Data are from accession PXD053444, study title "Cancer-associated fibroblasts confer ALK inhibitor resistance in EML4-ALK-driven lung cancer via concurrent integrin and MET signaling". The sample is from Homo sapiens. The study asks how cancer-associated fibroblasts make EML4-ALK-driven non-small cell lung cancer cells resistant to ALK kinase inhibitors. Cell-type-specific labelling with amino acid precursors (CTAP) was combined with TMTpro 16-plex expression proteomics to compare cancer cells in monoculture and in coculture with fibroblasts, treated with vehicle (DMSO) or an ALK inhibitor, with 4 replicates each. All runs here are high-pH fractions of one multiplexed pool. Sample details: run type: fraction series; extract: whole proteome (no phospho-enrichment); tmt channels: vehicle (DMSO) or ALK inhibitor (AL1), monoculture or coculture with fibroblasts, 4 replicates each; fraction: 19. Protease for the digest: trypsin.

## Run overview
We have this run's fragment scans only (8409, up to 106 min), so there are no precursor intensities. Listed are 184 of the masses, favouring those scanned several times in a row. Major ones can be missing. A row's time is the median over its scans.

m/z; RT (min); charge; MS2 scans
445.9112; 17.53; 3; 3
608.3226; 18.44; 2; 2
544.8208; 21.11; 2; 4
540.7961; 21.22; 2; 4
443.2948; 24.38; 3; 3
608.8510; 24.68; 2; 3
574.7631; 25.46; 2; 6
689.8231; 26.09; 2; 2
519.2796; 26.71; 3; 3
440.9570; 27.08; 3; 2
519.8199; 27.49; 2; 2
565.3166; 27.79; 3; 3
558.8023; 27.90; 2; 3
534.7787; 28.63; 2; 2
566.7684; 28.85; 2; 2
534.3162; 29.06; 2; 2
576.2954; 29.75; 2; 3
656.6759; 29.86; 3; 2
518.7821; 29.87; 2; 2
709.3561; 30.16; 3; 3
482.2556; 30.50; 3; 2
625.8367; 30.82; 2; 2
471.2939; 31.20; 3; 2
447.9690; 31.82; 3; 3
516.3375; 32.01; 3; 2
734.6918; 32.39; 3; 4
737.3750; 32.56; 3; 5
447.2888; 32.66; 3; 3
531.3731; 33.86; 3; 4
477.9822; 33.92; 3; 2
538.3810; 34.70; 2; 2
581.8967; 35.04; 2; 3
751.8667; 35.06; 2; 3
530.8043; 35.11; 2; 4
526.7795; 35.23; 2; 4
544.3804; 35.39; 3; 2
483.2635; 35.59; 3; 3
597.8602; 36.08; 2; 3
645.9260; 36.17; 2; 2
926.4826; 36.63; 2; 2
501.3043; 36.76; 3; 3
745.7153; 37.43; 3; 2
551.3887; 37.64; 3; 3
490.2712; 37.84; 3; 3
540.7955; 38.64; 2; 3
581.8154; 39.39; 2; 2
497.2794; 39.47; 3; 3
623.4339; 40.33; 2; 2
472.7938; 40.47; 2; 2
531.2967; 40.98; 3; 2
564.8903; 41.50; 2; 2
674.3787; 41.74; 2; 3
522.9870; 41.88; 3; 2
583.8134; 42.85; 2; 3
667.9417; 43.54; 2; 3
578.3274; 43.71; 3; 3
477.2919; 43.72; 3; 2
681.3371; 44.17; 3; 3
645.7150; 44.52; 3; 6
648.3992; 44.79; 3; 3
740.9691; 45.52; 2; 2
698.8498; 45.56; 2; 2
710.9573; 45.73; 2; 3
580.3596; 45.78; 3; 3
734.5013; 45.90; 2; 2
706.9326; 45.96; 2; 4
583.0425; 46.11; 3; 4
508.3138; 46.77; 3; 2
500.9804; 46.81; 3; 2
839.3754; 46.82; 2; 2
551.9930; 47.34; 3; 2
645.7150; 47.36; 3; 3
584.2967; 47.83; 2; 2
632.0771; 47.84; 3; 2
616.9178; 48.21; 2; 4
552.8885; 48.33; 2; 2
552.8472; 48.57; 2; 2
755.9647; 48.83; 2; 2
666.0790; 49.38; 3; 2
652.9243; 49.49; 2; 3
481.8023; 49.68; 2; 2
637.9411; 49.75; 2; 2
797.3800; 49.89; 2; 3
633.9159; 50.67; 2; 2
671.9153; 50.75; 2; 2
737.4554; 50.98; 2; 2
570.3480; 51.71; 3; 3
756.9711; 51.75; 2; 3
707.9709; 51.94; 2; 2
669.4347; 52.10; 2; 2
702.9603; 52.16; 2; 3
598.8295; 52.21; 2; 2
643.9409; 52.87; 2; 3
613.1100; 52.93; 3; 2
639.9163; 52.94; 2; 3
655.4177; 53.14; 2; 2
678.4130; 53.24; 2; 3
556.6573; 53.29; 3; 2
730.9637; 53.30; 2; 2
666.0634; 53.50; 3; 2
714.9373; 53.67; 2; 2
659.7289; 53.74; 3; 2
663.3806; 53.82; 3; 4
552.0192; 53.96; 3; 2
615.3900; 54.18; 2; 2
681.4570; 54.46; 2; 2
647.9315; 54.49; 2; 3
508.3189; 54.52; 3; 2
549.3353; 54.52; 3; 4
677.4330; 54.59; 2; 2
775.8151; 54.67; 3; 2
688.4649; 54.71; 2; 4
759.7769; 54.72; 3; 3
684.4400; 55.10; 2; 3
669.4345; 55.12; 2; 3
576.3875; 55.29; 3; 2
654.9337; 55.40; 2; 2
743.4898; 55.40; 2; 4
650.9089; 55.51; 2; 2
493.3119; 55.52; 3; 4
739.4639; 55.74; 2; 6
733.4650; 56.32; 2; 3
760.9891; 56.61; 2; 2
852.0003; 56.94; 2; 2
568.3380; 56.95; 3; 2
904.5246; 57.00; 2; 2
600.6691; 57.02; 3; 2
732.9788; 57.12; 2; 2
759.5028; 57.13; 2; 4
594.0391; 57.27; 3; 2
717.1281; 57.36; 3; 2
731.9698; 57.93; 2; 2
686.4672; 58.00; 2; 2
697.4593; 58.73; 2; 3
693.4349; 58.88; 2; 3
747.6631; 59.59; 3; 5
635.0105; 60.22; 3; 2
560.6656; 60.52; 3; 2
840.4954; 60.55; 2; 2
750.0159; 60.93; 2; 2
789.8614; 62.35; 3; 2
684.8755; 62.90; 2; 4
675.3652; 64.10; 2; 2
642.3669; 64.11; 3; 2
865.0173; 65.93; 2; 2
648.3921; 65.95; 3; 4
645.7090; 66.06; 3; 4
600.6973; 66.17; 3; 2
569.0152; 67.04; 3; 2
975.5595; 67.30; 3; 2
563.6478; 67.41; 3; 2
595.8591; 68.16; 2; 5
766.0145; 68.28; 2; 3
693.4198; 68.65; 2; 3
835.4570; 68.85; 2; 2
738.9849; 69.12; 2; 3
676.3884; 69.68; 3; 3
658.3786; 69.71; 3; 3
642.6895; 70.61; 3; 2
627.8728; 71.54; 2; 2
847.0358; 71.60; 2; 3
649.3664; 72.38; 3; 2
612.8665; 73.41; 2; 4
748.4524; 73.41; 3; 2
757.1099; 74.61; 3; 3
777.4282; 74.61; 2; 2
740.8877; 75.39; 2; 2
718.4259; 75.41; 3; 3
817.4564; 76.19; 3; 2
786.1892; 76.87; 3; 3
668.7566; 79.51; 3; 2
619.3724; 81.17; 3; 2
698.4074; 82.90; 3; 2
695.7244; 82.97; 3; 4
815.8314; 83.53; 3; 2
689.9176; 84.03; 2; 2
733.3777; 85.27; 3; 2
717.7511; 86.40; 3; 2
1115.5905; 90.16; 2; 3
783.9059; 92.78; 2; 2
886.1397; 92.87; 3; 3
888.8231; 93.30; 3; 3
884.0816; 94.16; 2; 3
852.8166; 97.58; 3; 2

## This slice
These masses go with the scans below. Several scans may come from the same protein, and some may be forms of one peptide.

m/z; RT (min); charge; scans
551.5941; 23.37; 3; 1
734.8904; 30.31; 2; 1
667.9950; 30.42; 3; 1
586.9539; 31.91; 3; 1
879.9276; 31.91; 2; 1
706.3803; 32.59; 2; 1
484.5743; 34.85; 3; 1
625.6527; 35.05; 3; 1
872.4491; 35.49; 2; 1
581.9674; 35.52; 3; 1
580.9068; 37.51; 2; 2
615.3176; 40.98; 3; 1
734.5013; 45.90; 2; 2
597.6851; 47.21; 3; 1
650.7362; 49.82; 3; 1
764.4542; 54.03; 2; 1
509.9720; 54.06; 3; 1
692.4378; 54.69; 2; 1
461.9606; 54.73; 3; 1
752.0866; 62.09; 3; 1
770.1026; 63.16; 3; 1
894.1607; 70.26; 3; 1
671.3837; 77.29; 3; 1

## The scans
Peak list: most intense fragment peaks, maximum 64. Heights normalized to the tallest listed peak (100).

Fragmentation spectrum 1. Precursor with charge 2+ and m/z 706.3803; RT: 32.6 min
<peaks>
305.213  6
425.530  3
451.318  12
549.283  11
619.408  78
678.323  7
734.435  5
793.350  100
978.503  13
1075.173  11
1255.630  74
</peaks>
ID: [+304.2071]-EDEDPAK[+304.2071] - high
Marked peaks: 451.318 [y(1)], 619.408 [y(3)], 734.435 [y(4)], 978.503 [y(6)], 549.283 [b(2)], 678.323 [b(3)], 793.350 [b(4)], 305.213 [tag ion]

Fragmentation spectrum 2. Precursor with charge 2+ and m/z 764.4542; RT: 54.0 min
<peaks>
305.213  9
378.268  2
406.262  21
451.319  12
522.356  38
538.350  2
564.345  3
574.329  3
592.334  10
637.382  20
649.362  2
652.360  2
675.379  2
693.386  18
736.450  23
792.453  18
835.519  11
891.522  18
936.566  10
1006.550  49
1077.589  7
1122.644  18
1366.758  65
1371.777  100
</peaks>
ID: [+304.2071]-TWTVVDAK[+304.2071] - high
Marked peaks: 451.319 [y(1)], 522.356 [y(2)], 637.382 [y(3)], 736.450 [y(4)], 835.519 [y(5)], 936.566 [y(6)], 1122.644 [y(7)], 406.262 [b(1)], 592.334 [b(2)], 693.386 [b(3)], 792.453 [b(4)], 891.522 [b(5)], 1006.550 [b(6)], 1077.589 [b(7)], 574.329 [b(2)-H2O], 675.379 [b(3)-H2O], 378.268 [a(1)], 564.345 [a(2)], 305.213 [tag ion]

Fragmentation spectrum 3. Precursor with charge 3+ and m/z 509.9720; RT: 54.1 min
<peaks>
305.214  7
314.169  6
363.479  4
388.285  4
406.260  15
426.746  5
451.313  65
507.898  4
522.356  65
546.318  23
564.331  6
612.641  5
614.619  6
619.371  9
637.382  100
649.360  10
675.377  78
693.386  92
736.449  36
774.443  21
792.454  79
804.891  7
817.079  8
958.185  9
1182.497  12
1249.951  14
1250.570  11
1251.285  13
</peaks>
The same neutral mass as scan 2, at another charge and at about the same time. The peaks in common include scan 2's b(1), b(3), b(4), y(1), y(2), y(3) and y(4).
ID: [+304.2071]-TWTVVDAK[+304.2071] - high
Marked peaks: 451.313 [y(1)], 522.356 [y(2)], 637.382 [y(3)], 736.449 [y(4)], 406.260 [b(1)], 693.386 [b(3)], 792.454 [b(4)], 619.371 [y(3)-H2O], 675.377 [b(3)-H2O], 774.443 [b(4)-H2O], 314.169 [int(VVD)], 305.214 [tag ion]

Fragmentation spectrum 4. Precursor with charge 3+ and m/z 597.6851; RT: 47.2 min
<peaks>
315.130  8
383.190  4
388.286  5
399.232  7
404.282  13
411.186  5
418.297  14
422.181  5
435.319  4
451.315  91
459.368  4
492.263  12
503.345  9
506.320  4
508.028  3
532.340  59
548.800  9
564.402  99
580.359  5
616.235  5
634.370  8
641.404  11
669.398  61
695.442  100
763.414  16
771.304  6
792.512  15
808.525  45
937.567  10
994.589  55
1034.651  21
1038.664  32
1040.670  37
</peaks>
ID: [+304.2071]-LNHQGELMLK[+304.2071] - high
Marked peaks: 451.315 [y(1)], 564.402 [y(2)], 695.442 [y(3)], 808.525 [y(4)], 937.567 [y(5)], 994.589 [y(6)], 418.297 [b(1)], 532.340 [b(2)], 669.398 [b(3)], 399.232 [b(4)++], 492.263 [b(6)++], 548.800 [b(7)++], 641.404 [a(3)], 315.130 [int(QGE)]

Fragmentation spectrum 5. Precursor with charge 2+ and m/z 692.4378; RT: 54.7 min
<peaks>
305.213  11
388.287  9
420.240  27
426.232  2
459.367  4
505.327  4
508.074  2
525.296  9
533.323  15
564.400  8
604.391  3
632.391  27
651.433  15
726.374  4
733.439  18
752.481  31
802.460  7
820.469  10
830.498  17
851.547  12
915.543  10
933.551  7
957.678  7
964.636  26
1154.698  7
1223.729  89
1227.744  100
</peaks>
ID: [+304.2071]-DLVTSLK[+304.2071] - high
Marked peaks: 564.400 [y(2)], 651.433 [y(3)], 752.481 [y(4)], 851.547 [y(5)], 964.636 [y(6)], 420.240 [b(1)], 533.323 [b(2)], 632.391 [b(3)], 733.439 [b(4)], 820.469 [b(5)], 933.551 [b(6)], 802.460 [b(5)-H2O], 915.543 [b(6)-H2O], 505.327 [a(2)], 604.391 [a(3)], 305.213 [tag ion]

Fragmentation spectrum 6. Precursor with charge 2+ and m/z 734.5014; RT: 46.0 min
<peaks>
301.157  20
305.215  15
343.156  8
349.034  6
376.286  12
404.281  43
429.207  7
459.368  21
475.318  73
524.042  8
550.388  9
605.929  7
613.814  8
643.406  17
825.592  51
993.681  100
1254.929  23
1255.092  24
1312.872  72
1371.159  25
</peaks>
ID: unassigned

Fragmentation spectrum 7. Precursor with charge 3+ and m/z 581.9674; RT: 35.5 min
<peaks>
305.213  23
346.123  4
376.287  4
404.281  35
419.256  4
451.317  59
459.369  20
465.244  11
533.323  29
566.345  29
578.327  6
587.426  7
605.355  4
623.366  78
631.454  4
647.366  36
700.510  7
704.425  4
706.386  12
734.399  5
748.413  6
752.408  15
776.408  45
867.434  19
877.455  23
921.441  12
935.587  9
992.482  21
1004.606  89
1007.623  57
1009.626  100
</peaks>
ID: [+304.2071]-VENETDEGDK[+304.2071] - high
Marked peaks: 451.317 [y(1)], 566.345 [y(2)], 623.366 [y(3)], 752.408 [y(4)], 867.434 [y(5)], 404.281 [b(1)], 533.323 [b(2)], 647.366 [b(3)], 776.408 [b(4)], 877.455 [b(5)], 992.482 [b(6)], 605.355 [y(3)-H2O], 734.399 [y(4)-H2O], 376.287 [a(1)], 748.413 [a(4)], 346.123 [int(ETD)], 305.213 [tag ion]

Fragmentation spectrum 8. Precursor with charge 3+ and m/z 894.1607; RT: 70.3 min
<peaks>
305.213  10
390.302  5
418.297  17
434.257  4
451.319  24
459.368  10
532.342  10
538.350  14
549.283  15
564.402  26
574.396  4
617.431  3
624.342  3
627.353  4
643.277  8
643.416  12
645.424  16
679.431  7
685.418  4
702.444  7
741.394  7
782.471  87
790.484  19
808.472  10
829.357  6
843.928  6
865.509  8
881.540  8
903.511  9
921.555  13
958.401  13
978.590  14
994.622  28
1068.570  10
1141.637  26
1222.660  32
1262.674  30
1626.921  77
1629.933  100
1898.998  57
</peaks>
ID: [+304.2071]-EDIIQGFRYGSDIVPFSK[+304.2071] at M+1 - high
Marked peaks: 451.319 [y(1)], 538.350 [y(2)], 685.418 [y(3)], 782.471 [y(4)], 881.540 [y(5)], 994.622 [y(6)], 627.353 [y(9)++], 434.257 [b(1)], 549.283 [b(2)], 903.511 [b(5)], 305.213 [tag ion]

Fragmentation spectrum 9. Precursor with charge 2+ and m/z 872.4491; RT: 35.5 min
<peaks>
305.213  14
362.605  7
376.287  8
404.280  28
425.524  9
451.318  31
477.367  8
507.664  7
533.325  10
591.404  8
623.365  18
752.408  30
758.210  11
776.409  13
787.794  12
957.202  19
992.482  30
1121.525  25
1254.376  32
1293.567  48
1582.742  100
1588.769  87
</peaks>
Same neutral mass as scan 7, at another charge and at about the same time. Recurring here: that scan's b(1), b(2), b(4), b(6), y(1), y(3) and y(4).
ID: [+304.2071]-VENETDEGDK[+304.2071] - high
Marked peaks: 451.318 [y(1)], 623.365 [y(3)], 752.408 [y(4)], 404.280 [b(1)], 533.325 [b(2)], 776.409 [b(4)], 992.482 [b(6)], 1121.525 [b(7)], 1293.567 [b(9)], 376.287 [a(1)], 305.213 [tag ion]

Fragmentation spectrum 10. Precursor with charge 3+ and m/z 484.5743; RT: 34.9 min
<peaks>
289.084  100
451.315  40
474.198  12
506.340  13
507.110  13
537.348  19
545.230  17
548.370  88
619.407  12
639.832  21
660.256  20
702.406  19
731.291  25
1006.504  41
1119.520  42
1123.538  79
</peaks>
ID: [+42.0106]-MDADDSRAPK[+304.2071] - high
Marked peaks: 451.315 [y(1)], 548.370 [y(2)], 619.407 [y(3)], 639.832 [y(9)++], 289.084 [b(2)]

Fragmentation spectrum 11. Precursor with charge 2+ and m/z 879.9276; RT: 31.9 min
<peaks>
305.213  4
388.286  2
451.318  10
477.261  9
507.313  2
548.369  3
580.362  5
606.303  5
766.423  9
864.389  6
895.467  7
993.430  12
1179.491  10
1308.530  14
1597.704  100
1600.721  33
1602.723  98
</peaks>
ID: [+304.2071]-GDEEEEGEEK[+304.2071] - high
Marked peaks: 451.318 [y(1)], 580.362 [y(2)], 766.423 [y(4)], 895.467 [y(5)], 477.261 [b(2)], 606.303 [b(3)], 864.389 [b(5)], 993.430 [b(6)], 1179.491 [b(8)], 1308.530 [b(9)], 305.213 [tag ion]

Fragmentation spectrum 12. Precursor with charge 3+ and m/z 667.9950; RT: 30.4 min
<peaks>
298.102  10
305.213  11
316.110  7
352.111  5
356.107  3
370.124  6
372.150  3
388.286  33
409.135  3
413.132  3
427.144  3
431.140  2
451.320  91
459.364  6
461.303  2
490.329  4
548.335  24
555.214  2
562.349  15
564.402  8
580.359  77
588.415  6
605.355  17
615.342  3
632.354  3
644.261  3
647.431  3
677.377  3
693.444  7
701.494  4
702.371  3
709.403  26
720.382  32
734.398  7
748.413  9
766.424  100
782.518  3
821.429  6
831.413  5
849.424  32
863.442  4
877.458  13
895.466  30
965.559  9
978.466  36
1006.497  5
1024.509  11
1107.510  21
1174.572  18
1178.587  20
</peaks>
Compared with scan 11, this peptide measures about 243.12 Da heavier. Shared peaks include that scan's y(1), y(2), y(4) and y(5). Shifted by that mass: that scan's b(2) to 720.382 (b(4) here), b(3) to 849.424 (b(5) here), b(5) to 1107.510 (b(7) here).
ID: DK[+304.2071]GDEEEEGEEK[+304.2071] - high
Marked peaks: 451.320 [y(1)], 580.359 [y(2)], 709.403 [y(3)], 766.424 [y(4)], 895.466 [y(5)], 1024.509 [y(6)], 548.335 [b(2)], 605.355 [b(3)], 720.382 [b(4)], 849.424 [b(5)], 978.466 [b(6)], 1107.510 [b(7)], 562.349 [y(2)-H2O], 748.413 [y(4)-H2O], 877.458 [y(5)-H2O], 1006.497 [y(6)-H2O], 702.371 [b(4)-H2O], 831.413 [b(5)-H2O], 821.429 [a(5)], 298.102 [int(EEG-H2O)], 316.110 [int(EEG)], 431.140 [int(GDEE)], 490.329 [int(K[+304.2071]G)], 734.398 [int(K[+304.2071]GDE)], 305.213 [tag ion]

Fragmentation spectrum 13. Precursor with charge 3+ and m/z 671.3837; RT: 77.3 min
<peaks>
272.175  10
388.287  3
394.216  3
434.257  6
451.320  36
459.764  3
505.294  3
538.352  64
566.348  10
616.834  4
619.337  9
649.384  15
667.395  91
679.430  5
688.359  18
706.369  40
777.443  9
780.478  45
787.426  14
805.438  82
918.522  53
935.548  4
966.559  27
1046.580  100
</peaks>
ID: [+304.2071]-EANSVLQWLESK[+304.2071] - high
Marked peaks: 451.320 [y(1)], 538.352 [y(2)], 667.395 [y(3)], 780.478 [y(4)], 966.559 [y(5)], 434.257 [b(1)], 505.294 [b(2)], 619.337 [b(3)], 706.369 [b(4)], 805.438 [b(5)], 918.522 [b(6)], 1046.580 [b(7)], 649.384 [y(3)-H2O], 688.359 [b(4)-H2O], 787.426 [b(5)-H2O], 777.443 [a(5)]

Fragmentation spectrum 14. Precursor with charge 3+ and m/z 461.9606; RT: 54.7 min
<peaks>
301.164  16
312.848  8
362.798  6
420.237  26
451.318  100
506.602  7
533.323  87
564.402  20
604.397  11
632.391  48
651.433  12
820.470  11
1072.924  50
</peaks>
Same neutral mass as scan 5, at another charge and at about the same time. Shared peaks include that scan's b(1), b(2), b(3), b(5), y(2) and y(3).
ID: [+304.2071]-DLVTSLK[+304.2071] - high
Marked peaks: 451.318 [y(1)], 564.402 [y(2)], 651.433 [y(3)], 420.237 [b(1)], 533.323 [b(2)], 632.391 [b(3)], 820.470 [b(5)], 604.397 [a(3)]

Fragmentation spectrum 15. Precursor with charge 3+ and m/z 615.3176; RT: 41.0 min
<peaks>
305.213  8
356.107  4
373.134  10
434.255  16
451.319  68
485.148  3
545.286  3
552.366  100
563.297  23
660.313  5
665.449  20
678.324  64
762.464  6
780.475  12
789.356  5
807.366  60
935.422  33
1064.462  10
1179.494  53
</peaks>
ID: [+304.2071]-EEDEQEDLTK[+304.2071] - high
Marked peaks: 451.319 [y(1)], 552.366 [y(2)], 665.449 [y(3)], 780.475 [y(4)], 434.255 [b(1)], 563.297 [b(2)], 678.324 [b(3)], 807.366 [b(4)], 935.422 [b(5)], 1064.462 [b(6)], 1179.494 [b(7)], 762.464 [y(4)-H2O], 545.286 [b(2)-H2O], 660.313 [b(3)-H2O], 789.356 [b(4)-H2O], 373.134 [int(DEQ)], 305.213 [tag ion]

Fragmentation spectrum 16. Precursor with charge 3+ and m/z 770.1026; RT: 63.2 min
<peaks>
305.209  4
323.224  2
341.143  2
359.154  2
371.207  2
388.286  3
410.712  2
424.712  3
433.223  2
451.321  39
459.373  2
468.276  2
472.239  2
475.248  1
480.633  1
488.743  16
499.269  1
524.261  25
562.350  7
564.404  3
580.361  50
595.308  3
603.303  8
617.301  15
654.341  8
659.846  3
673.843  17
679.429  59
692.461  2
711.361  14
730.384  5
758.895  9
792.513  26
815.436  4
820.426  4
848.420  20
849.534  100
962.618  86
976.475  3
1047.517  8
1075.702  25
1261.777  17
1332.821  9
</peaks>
ID: [+304.2071]-YGEGHQAWIIGIVEK[+304.2071] - high
Marked peaks: 451.321 [y(1)], 580.361 [y(2)], 679.429 [y(3)], 792.513 [y(4)], 849.534 [y(5)], 962.618 [y(6)], 1075.702 [y(7)], 1261.777 [y(8)], 1332.821 [y(9)], 468.276 [b(1)], 654.341 [b(3)], 711.361 [b(4)], 848.420 [b(5)], 424.712 [b(5)++], 976.475 [b(6)], 488.743 [b(6)++], 1047.517 [b(7)], 524.261 [b(7)++], 617.301 [b(8)++], 673.843 [b(9)++], 730.384 [b(10)++], 758.895 [b(11)++], 815.436 [b(12)++], 562.350 [y(2)-H2O], 820.426 [a(5)], 371.207 [int(AWI)]

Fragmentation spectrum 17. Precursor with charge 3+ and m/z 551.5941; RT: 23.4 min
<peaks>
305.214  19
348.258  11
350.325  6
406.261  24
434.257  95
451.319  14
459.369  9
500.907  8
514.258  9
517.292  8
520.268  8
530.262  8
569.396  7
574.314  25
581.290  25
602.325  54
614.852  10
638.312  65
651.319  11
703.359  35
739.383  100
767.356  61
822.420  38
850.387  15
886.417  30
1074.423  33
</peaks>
ID: [+304.2071]-EM[+15.9949]GEM[+15.9949]HRELNA - high
Marked peaks: 602.325 [y(5)], 739.383 [y(6)], 886.417 [y(7)], 434.257 [b(1)], 581.290 [b(2)], 638.312 [b(3)], 767.356 [b(4)], 822.420 [y(7)-CH4SO], 517.292 [b(2)-CH4SO], 574.314 [b(3)-CH4SO], 703.359 [b(4)-CH4SO], 850.387 [b(5)-CH4SO], 406.261 [a(1)], 530.262 [p-CH4SO+++], 305.214 [tag ion]

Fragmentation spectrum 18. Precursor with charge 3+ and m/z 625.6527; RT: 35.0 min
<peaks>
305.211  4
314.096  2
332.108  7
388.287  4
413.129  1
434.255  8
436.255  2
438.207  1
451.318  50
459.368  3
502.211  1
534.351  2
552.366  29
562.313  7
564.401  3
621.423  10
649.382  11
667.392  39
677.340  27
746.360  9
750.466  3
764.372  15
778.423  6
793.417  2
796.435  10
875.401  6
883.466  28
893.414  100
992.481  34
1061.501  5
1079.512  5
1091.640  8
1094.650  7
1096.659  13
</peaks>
ID: [+304.2071]-EQDSEVSEDTK[+304.2071] - high
Marked peaks: 451.318 [y(1)], 552.366 [y(2)], 667.392 [y(3)], 796.435 [y(4)], 883.466 [y(5)], 434.255 [b(1)], 562.313 [b(2)], 677.340 [b(3)], 764.372 [b(4)], 893.414 [b(5)], 992.481 [b(6)], 1079.512 [b(7)], 534.351 [y(2)-H2O], 649.382 [y(3)-H2O], 778.423 [y(4)-H2O], 746.360 [b(4)-H2O], 875.401 [b(5)-H2O], 1061.501 [b(7)-H2O], 314.096 [int(DSE-H2O)], 332.108 [int(DSE)], 305.211 [tag ion]

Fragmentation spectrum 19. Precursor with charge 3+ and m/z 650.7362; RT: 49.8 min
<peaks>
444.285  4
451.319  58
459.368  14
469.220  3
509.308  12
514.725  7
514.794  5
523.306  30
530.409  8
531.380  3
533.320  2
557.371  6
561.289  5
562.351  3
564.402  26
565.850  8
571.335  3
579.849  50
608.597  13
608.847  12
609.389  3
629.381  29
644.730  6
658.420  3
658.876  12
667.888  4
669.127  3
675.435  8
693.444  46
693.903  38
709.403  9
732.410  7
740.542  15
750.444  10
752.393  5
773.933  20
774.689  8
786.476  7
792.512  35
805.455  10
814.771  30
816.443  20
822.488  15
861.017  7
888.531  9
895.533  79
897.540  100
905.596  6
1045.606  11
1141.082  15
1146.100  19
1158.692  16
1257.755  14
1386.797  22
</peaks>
ID: [+304.2071]-RTLQNQLVELK[+304.2071] - high
Marked peaks: 451.319 [y(1)], 564.402 [y(2)], 693.444 [y(3)], 792.512 [y(4)], 905.596 [y(5)], 1045.606 [b(6)], 523.306 [b(6)++], 1158.692 [b(7)], 579.849 [b(7)++], 1257.755 [b(8)], 629.381 [b(8)++], 1386.797 [b(9)], 693.903 [b(9)++], 750.444 [b(10)++], 675.435 [y(3)-H2O], 658.420 [b(3)-NH3], 786.476 [b(4)-NH3], 514.794 [b(6)-NH3++], 571.335 [b(7)-NH3++], 644.730 [p-H2O+++]

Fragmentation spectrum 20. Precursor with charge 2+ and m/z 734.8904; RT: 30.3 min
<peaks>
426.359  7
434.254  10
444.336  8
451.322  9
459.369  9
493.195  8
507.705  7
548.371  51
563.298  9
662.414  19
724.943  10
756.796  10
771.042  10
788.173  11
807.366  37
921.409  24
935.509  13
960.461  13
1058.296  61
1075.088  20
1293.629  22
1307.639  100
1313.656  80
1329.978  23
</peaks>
ID: [+304.2071]-EEEDNPK[+304.2071] - high
Marked peaks: 451.322 [y(1)], 548.371 [y(2)], 662.414 [y(3)], 434.254 [b(1)], 563.298 [b(2)], 807.366 [b(4)], 921.409 [b(5)]

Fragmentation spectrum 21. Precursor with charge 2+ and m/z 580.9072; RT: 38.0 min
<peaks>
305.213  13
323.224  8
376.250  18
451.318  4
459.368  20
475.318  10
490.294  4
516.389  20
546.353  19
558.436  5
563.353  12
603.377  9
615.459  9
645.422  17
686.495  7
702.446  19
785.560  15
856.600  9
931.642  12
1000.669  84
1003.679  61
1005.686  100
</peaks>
ID: unknown

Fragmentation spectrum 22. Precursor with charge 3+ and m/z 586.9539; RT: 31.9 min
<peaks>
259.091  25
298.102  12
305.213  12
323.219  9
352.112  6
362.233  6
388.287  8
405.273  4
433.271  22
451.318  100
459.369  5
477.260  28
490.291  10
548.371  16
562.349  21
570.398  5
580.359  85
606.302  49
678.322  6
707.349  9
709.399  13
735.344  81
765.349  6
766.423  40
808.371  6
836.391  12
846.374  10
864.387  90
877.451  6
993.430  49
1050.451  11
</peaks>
The same neutral mass as scan 11, in a different charge state and at about the same time. Shared peaks include scan 11's b(2), b(3), b(5), b(6), y(1), y(2) and y(4).
ID: [+304.2071]-GDEEEEGEEK[+304.2071] - high
Marked peaks: 451.318 [y(1)], 580.359 [y(2)], 709.399 [y(3)], 766.423 [y(4)], 362.233 [b(1)], 477.260 [b(2)], 606.302 [b(3)], 735.344 [b(4)], 864.387 [b(5)], 993.430 [b(6)], 1050.451 [b(7)], 562.349 [y(2)-H2O], 877.451 [y(5)-H2O], 846.374 [b(5)-H2O], 707.349 [a(4)], 836.391 [a(5)], 259.091 [int(EE)], 305.213 [tag ion]

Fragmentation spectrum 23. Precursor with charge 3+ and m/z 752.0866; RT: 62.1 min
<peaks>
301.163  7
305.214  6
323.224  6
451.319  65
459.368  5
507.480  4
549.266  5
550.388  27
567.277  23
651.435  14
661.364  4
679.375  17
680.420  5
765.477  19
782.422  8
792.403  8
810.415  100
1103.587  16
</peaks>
ID: [+304.2071]-LC[+57.0215]TMPPVGTDLNTVK[+304.2071] - high
Marked peaks: 451.319 [y(1)], 550.388 [y(2)], 651.435 [y(3)], 765.477 [y(4)], 679.375 [b(3)], 810.415 [b(4)], 1103.587 [b(7)], 661.364 [b(3)-H2O], 792.403 [b(4)-H2O], 782.422 [a(4)], 567.277 [int(PPVGTD)], 305.214 [tag ion]

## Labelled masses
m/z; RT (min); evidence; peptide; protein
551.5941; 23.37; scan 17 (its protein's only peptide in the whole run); [+304.2071]-EM[+15.9949]GEM[+15.9949]HRELNA; EPCAM (rests on one peptide)
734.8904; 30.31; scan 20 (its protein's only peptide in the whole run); [+304.2071]-EEEDNPK[+304.2071]; CPSF1 (rests on one peptide)
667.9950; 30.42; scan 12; DK[+304.2071]GDEEEEGEEK[+304.2071]; CANX
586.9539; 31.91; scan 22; [+304.2071]-GDEEEEGEEK[+304.2071]; CANX
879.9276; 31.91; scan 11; [+304.2071]-GDEEEEGEEK[+304.2071]; CANX
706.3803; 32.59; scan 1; [+304.2071]-EDEDPAK[+304.2071]; SMARCC1
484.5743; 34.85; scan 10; [+42.0106]-MDADDSRAPK[+304.2071]; PFKP
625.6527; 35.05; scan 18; [+304.2071]-EQDSEVSEDTK[+304.2071]; SMARCC1
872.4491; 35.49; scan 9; [+304.2071]-VENETDEGDK[+304.2071]; SMARCC1
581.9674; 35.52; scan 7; [+304.2071]-VENETDEGDK[+304.2071]; SMARCC1
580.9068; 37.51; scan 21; unknown; -
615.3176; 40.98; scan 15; [+304.2071]-EEDEQEDLTK[+304.2071]; SMARCC1
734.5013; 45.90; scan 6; unknown; -
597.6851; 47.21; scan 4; [+304.2071]-LNHQGELMLK[+304.2071]; MACF1
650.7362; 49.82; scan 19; [+304.2071]-RTLQNQLVELK[+304.2071]; MACF1
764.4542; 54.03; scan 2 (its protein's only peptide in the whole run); [+304.2071]-TWTVVDAK[+304.2071]; XRCC5 (rests on one peptide)
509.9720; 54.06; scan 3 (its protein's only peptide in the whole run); [+304.2071]-TWTVVDAK[+304.2071]; XRCC5 (rests on one peptide)
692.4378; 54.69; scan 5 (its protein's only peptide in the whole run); [+304.2071]-DLVTSLK[+304.2071]; P4HA1 (rests on one peptide)
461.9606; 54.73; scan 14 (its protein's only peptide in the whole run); [+304.2071]-DLVTSLK[+304.2071]; P4HA1 (rests on one peptide)
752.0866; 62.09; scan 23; [+304.2071]-LC[+57.0215]TMPPVGTDLNTVK[+304.2071]; MACF1
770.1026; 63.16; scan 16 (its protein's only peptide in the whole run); [+304.2071]-YGEGHQAWIIGIVEK[+304.2071]; SEPHS1 (rests on one peptide)
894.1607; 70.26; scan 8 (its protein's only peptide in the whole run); [+304.2071]-EDIIQGFRYGSDIVPFSK[+304.2071] at M+1; XRCC5 (rests on one peptide)
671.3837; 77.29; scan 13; [+304.2071]-EANSVLQWLESK[+304.2071]; MACF1

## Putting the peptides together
- Scans 1, 7, 9, 15 and 18: 4 peptides of SWI/SNF complex subunit SMARCC1 (SMARCC1, Q92922). These scans cover residues 360-369, 422-428, 797-806 and 819-829 of its 1105 residues.
- Scans 2, 3 and 8: 2 peptides of X-ray repair cross-complementing protein 5 (XRCC5, P13010). These scans cover residues 275-282 and 308-325 of its 732 residues.
- Scans 4, 13, 19 and 23: 4 peptides of Microtubule-actin cross-linking factor 1, isoforms 1/2/3/4/5 (MACF1, Q9UPN3). These scans cover residues 4473-4484, 4876-4886, 6136-6150 and 6173-6182 of its 7388 residues.
- Scans 11, 12 and 22: 2 peptides of Calnexin (CANX, P27824). These scans cover residues 536-547 of its 592 residues.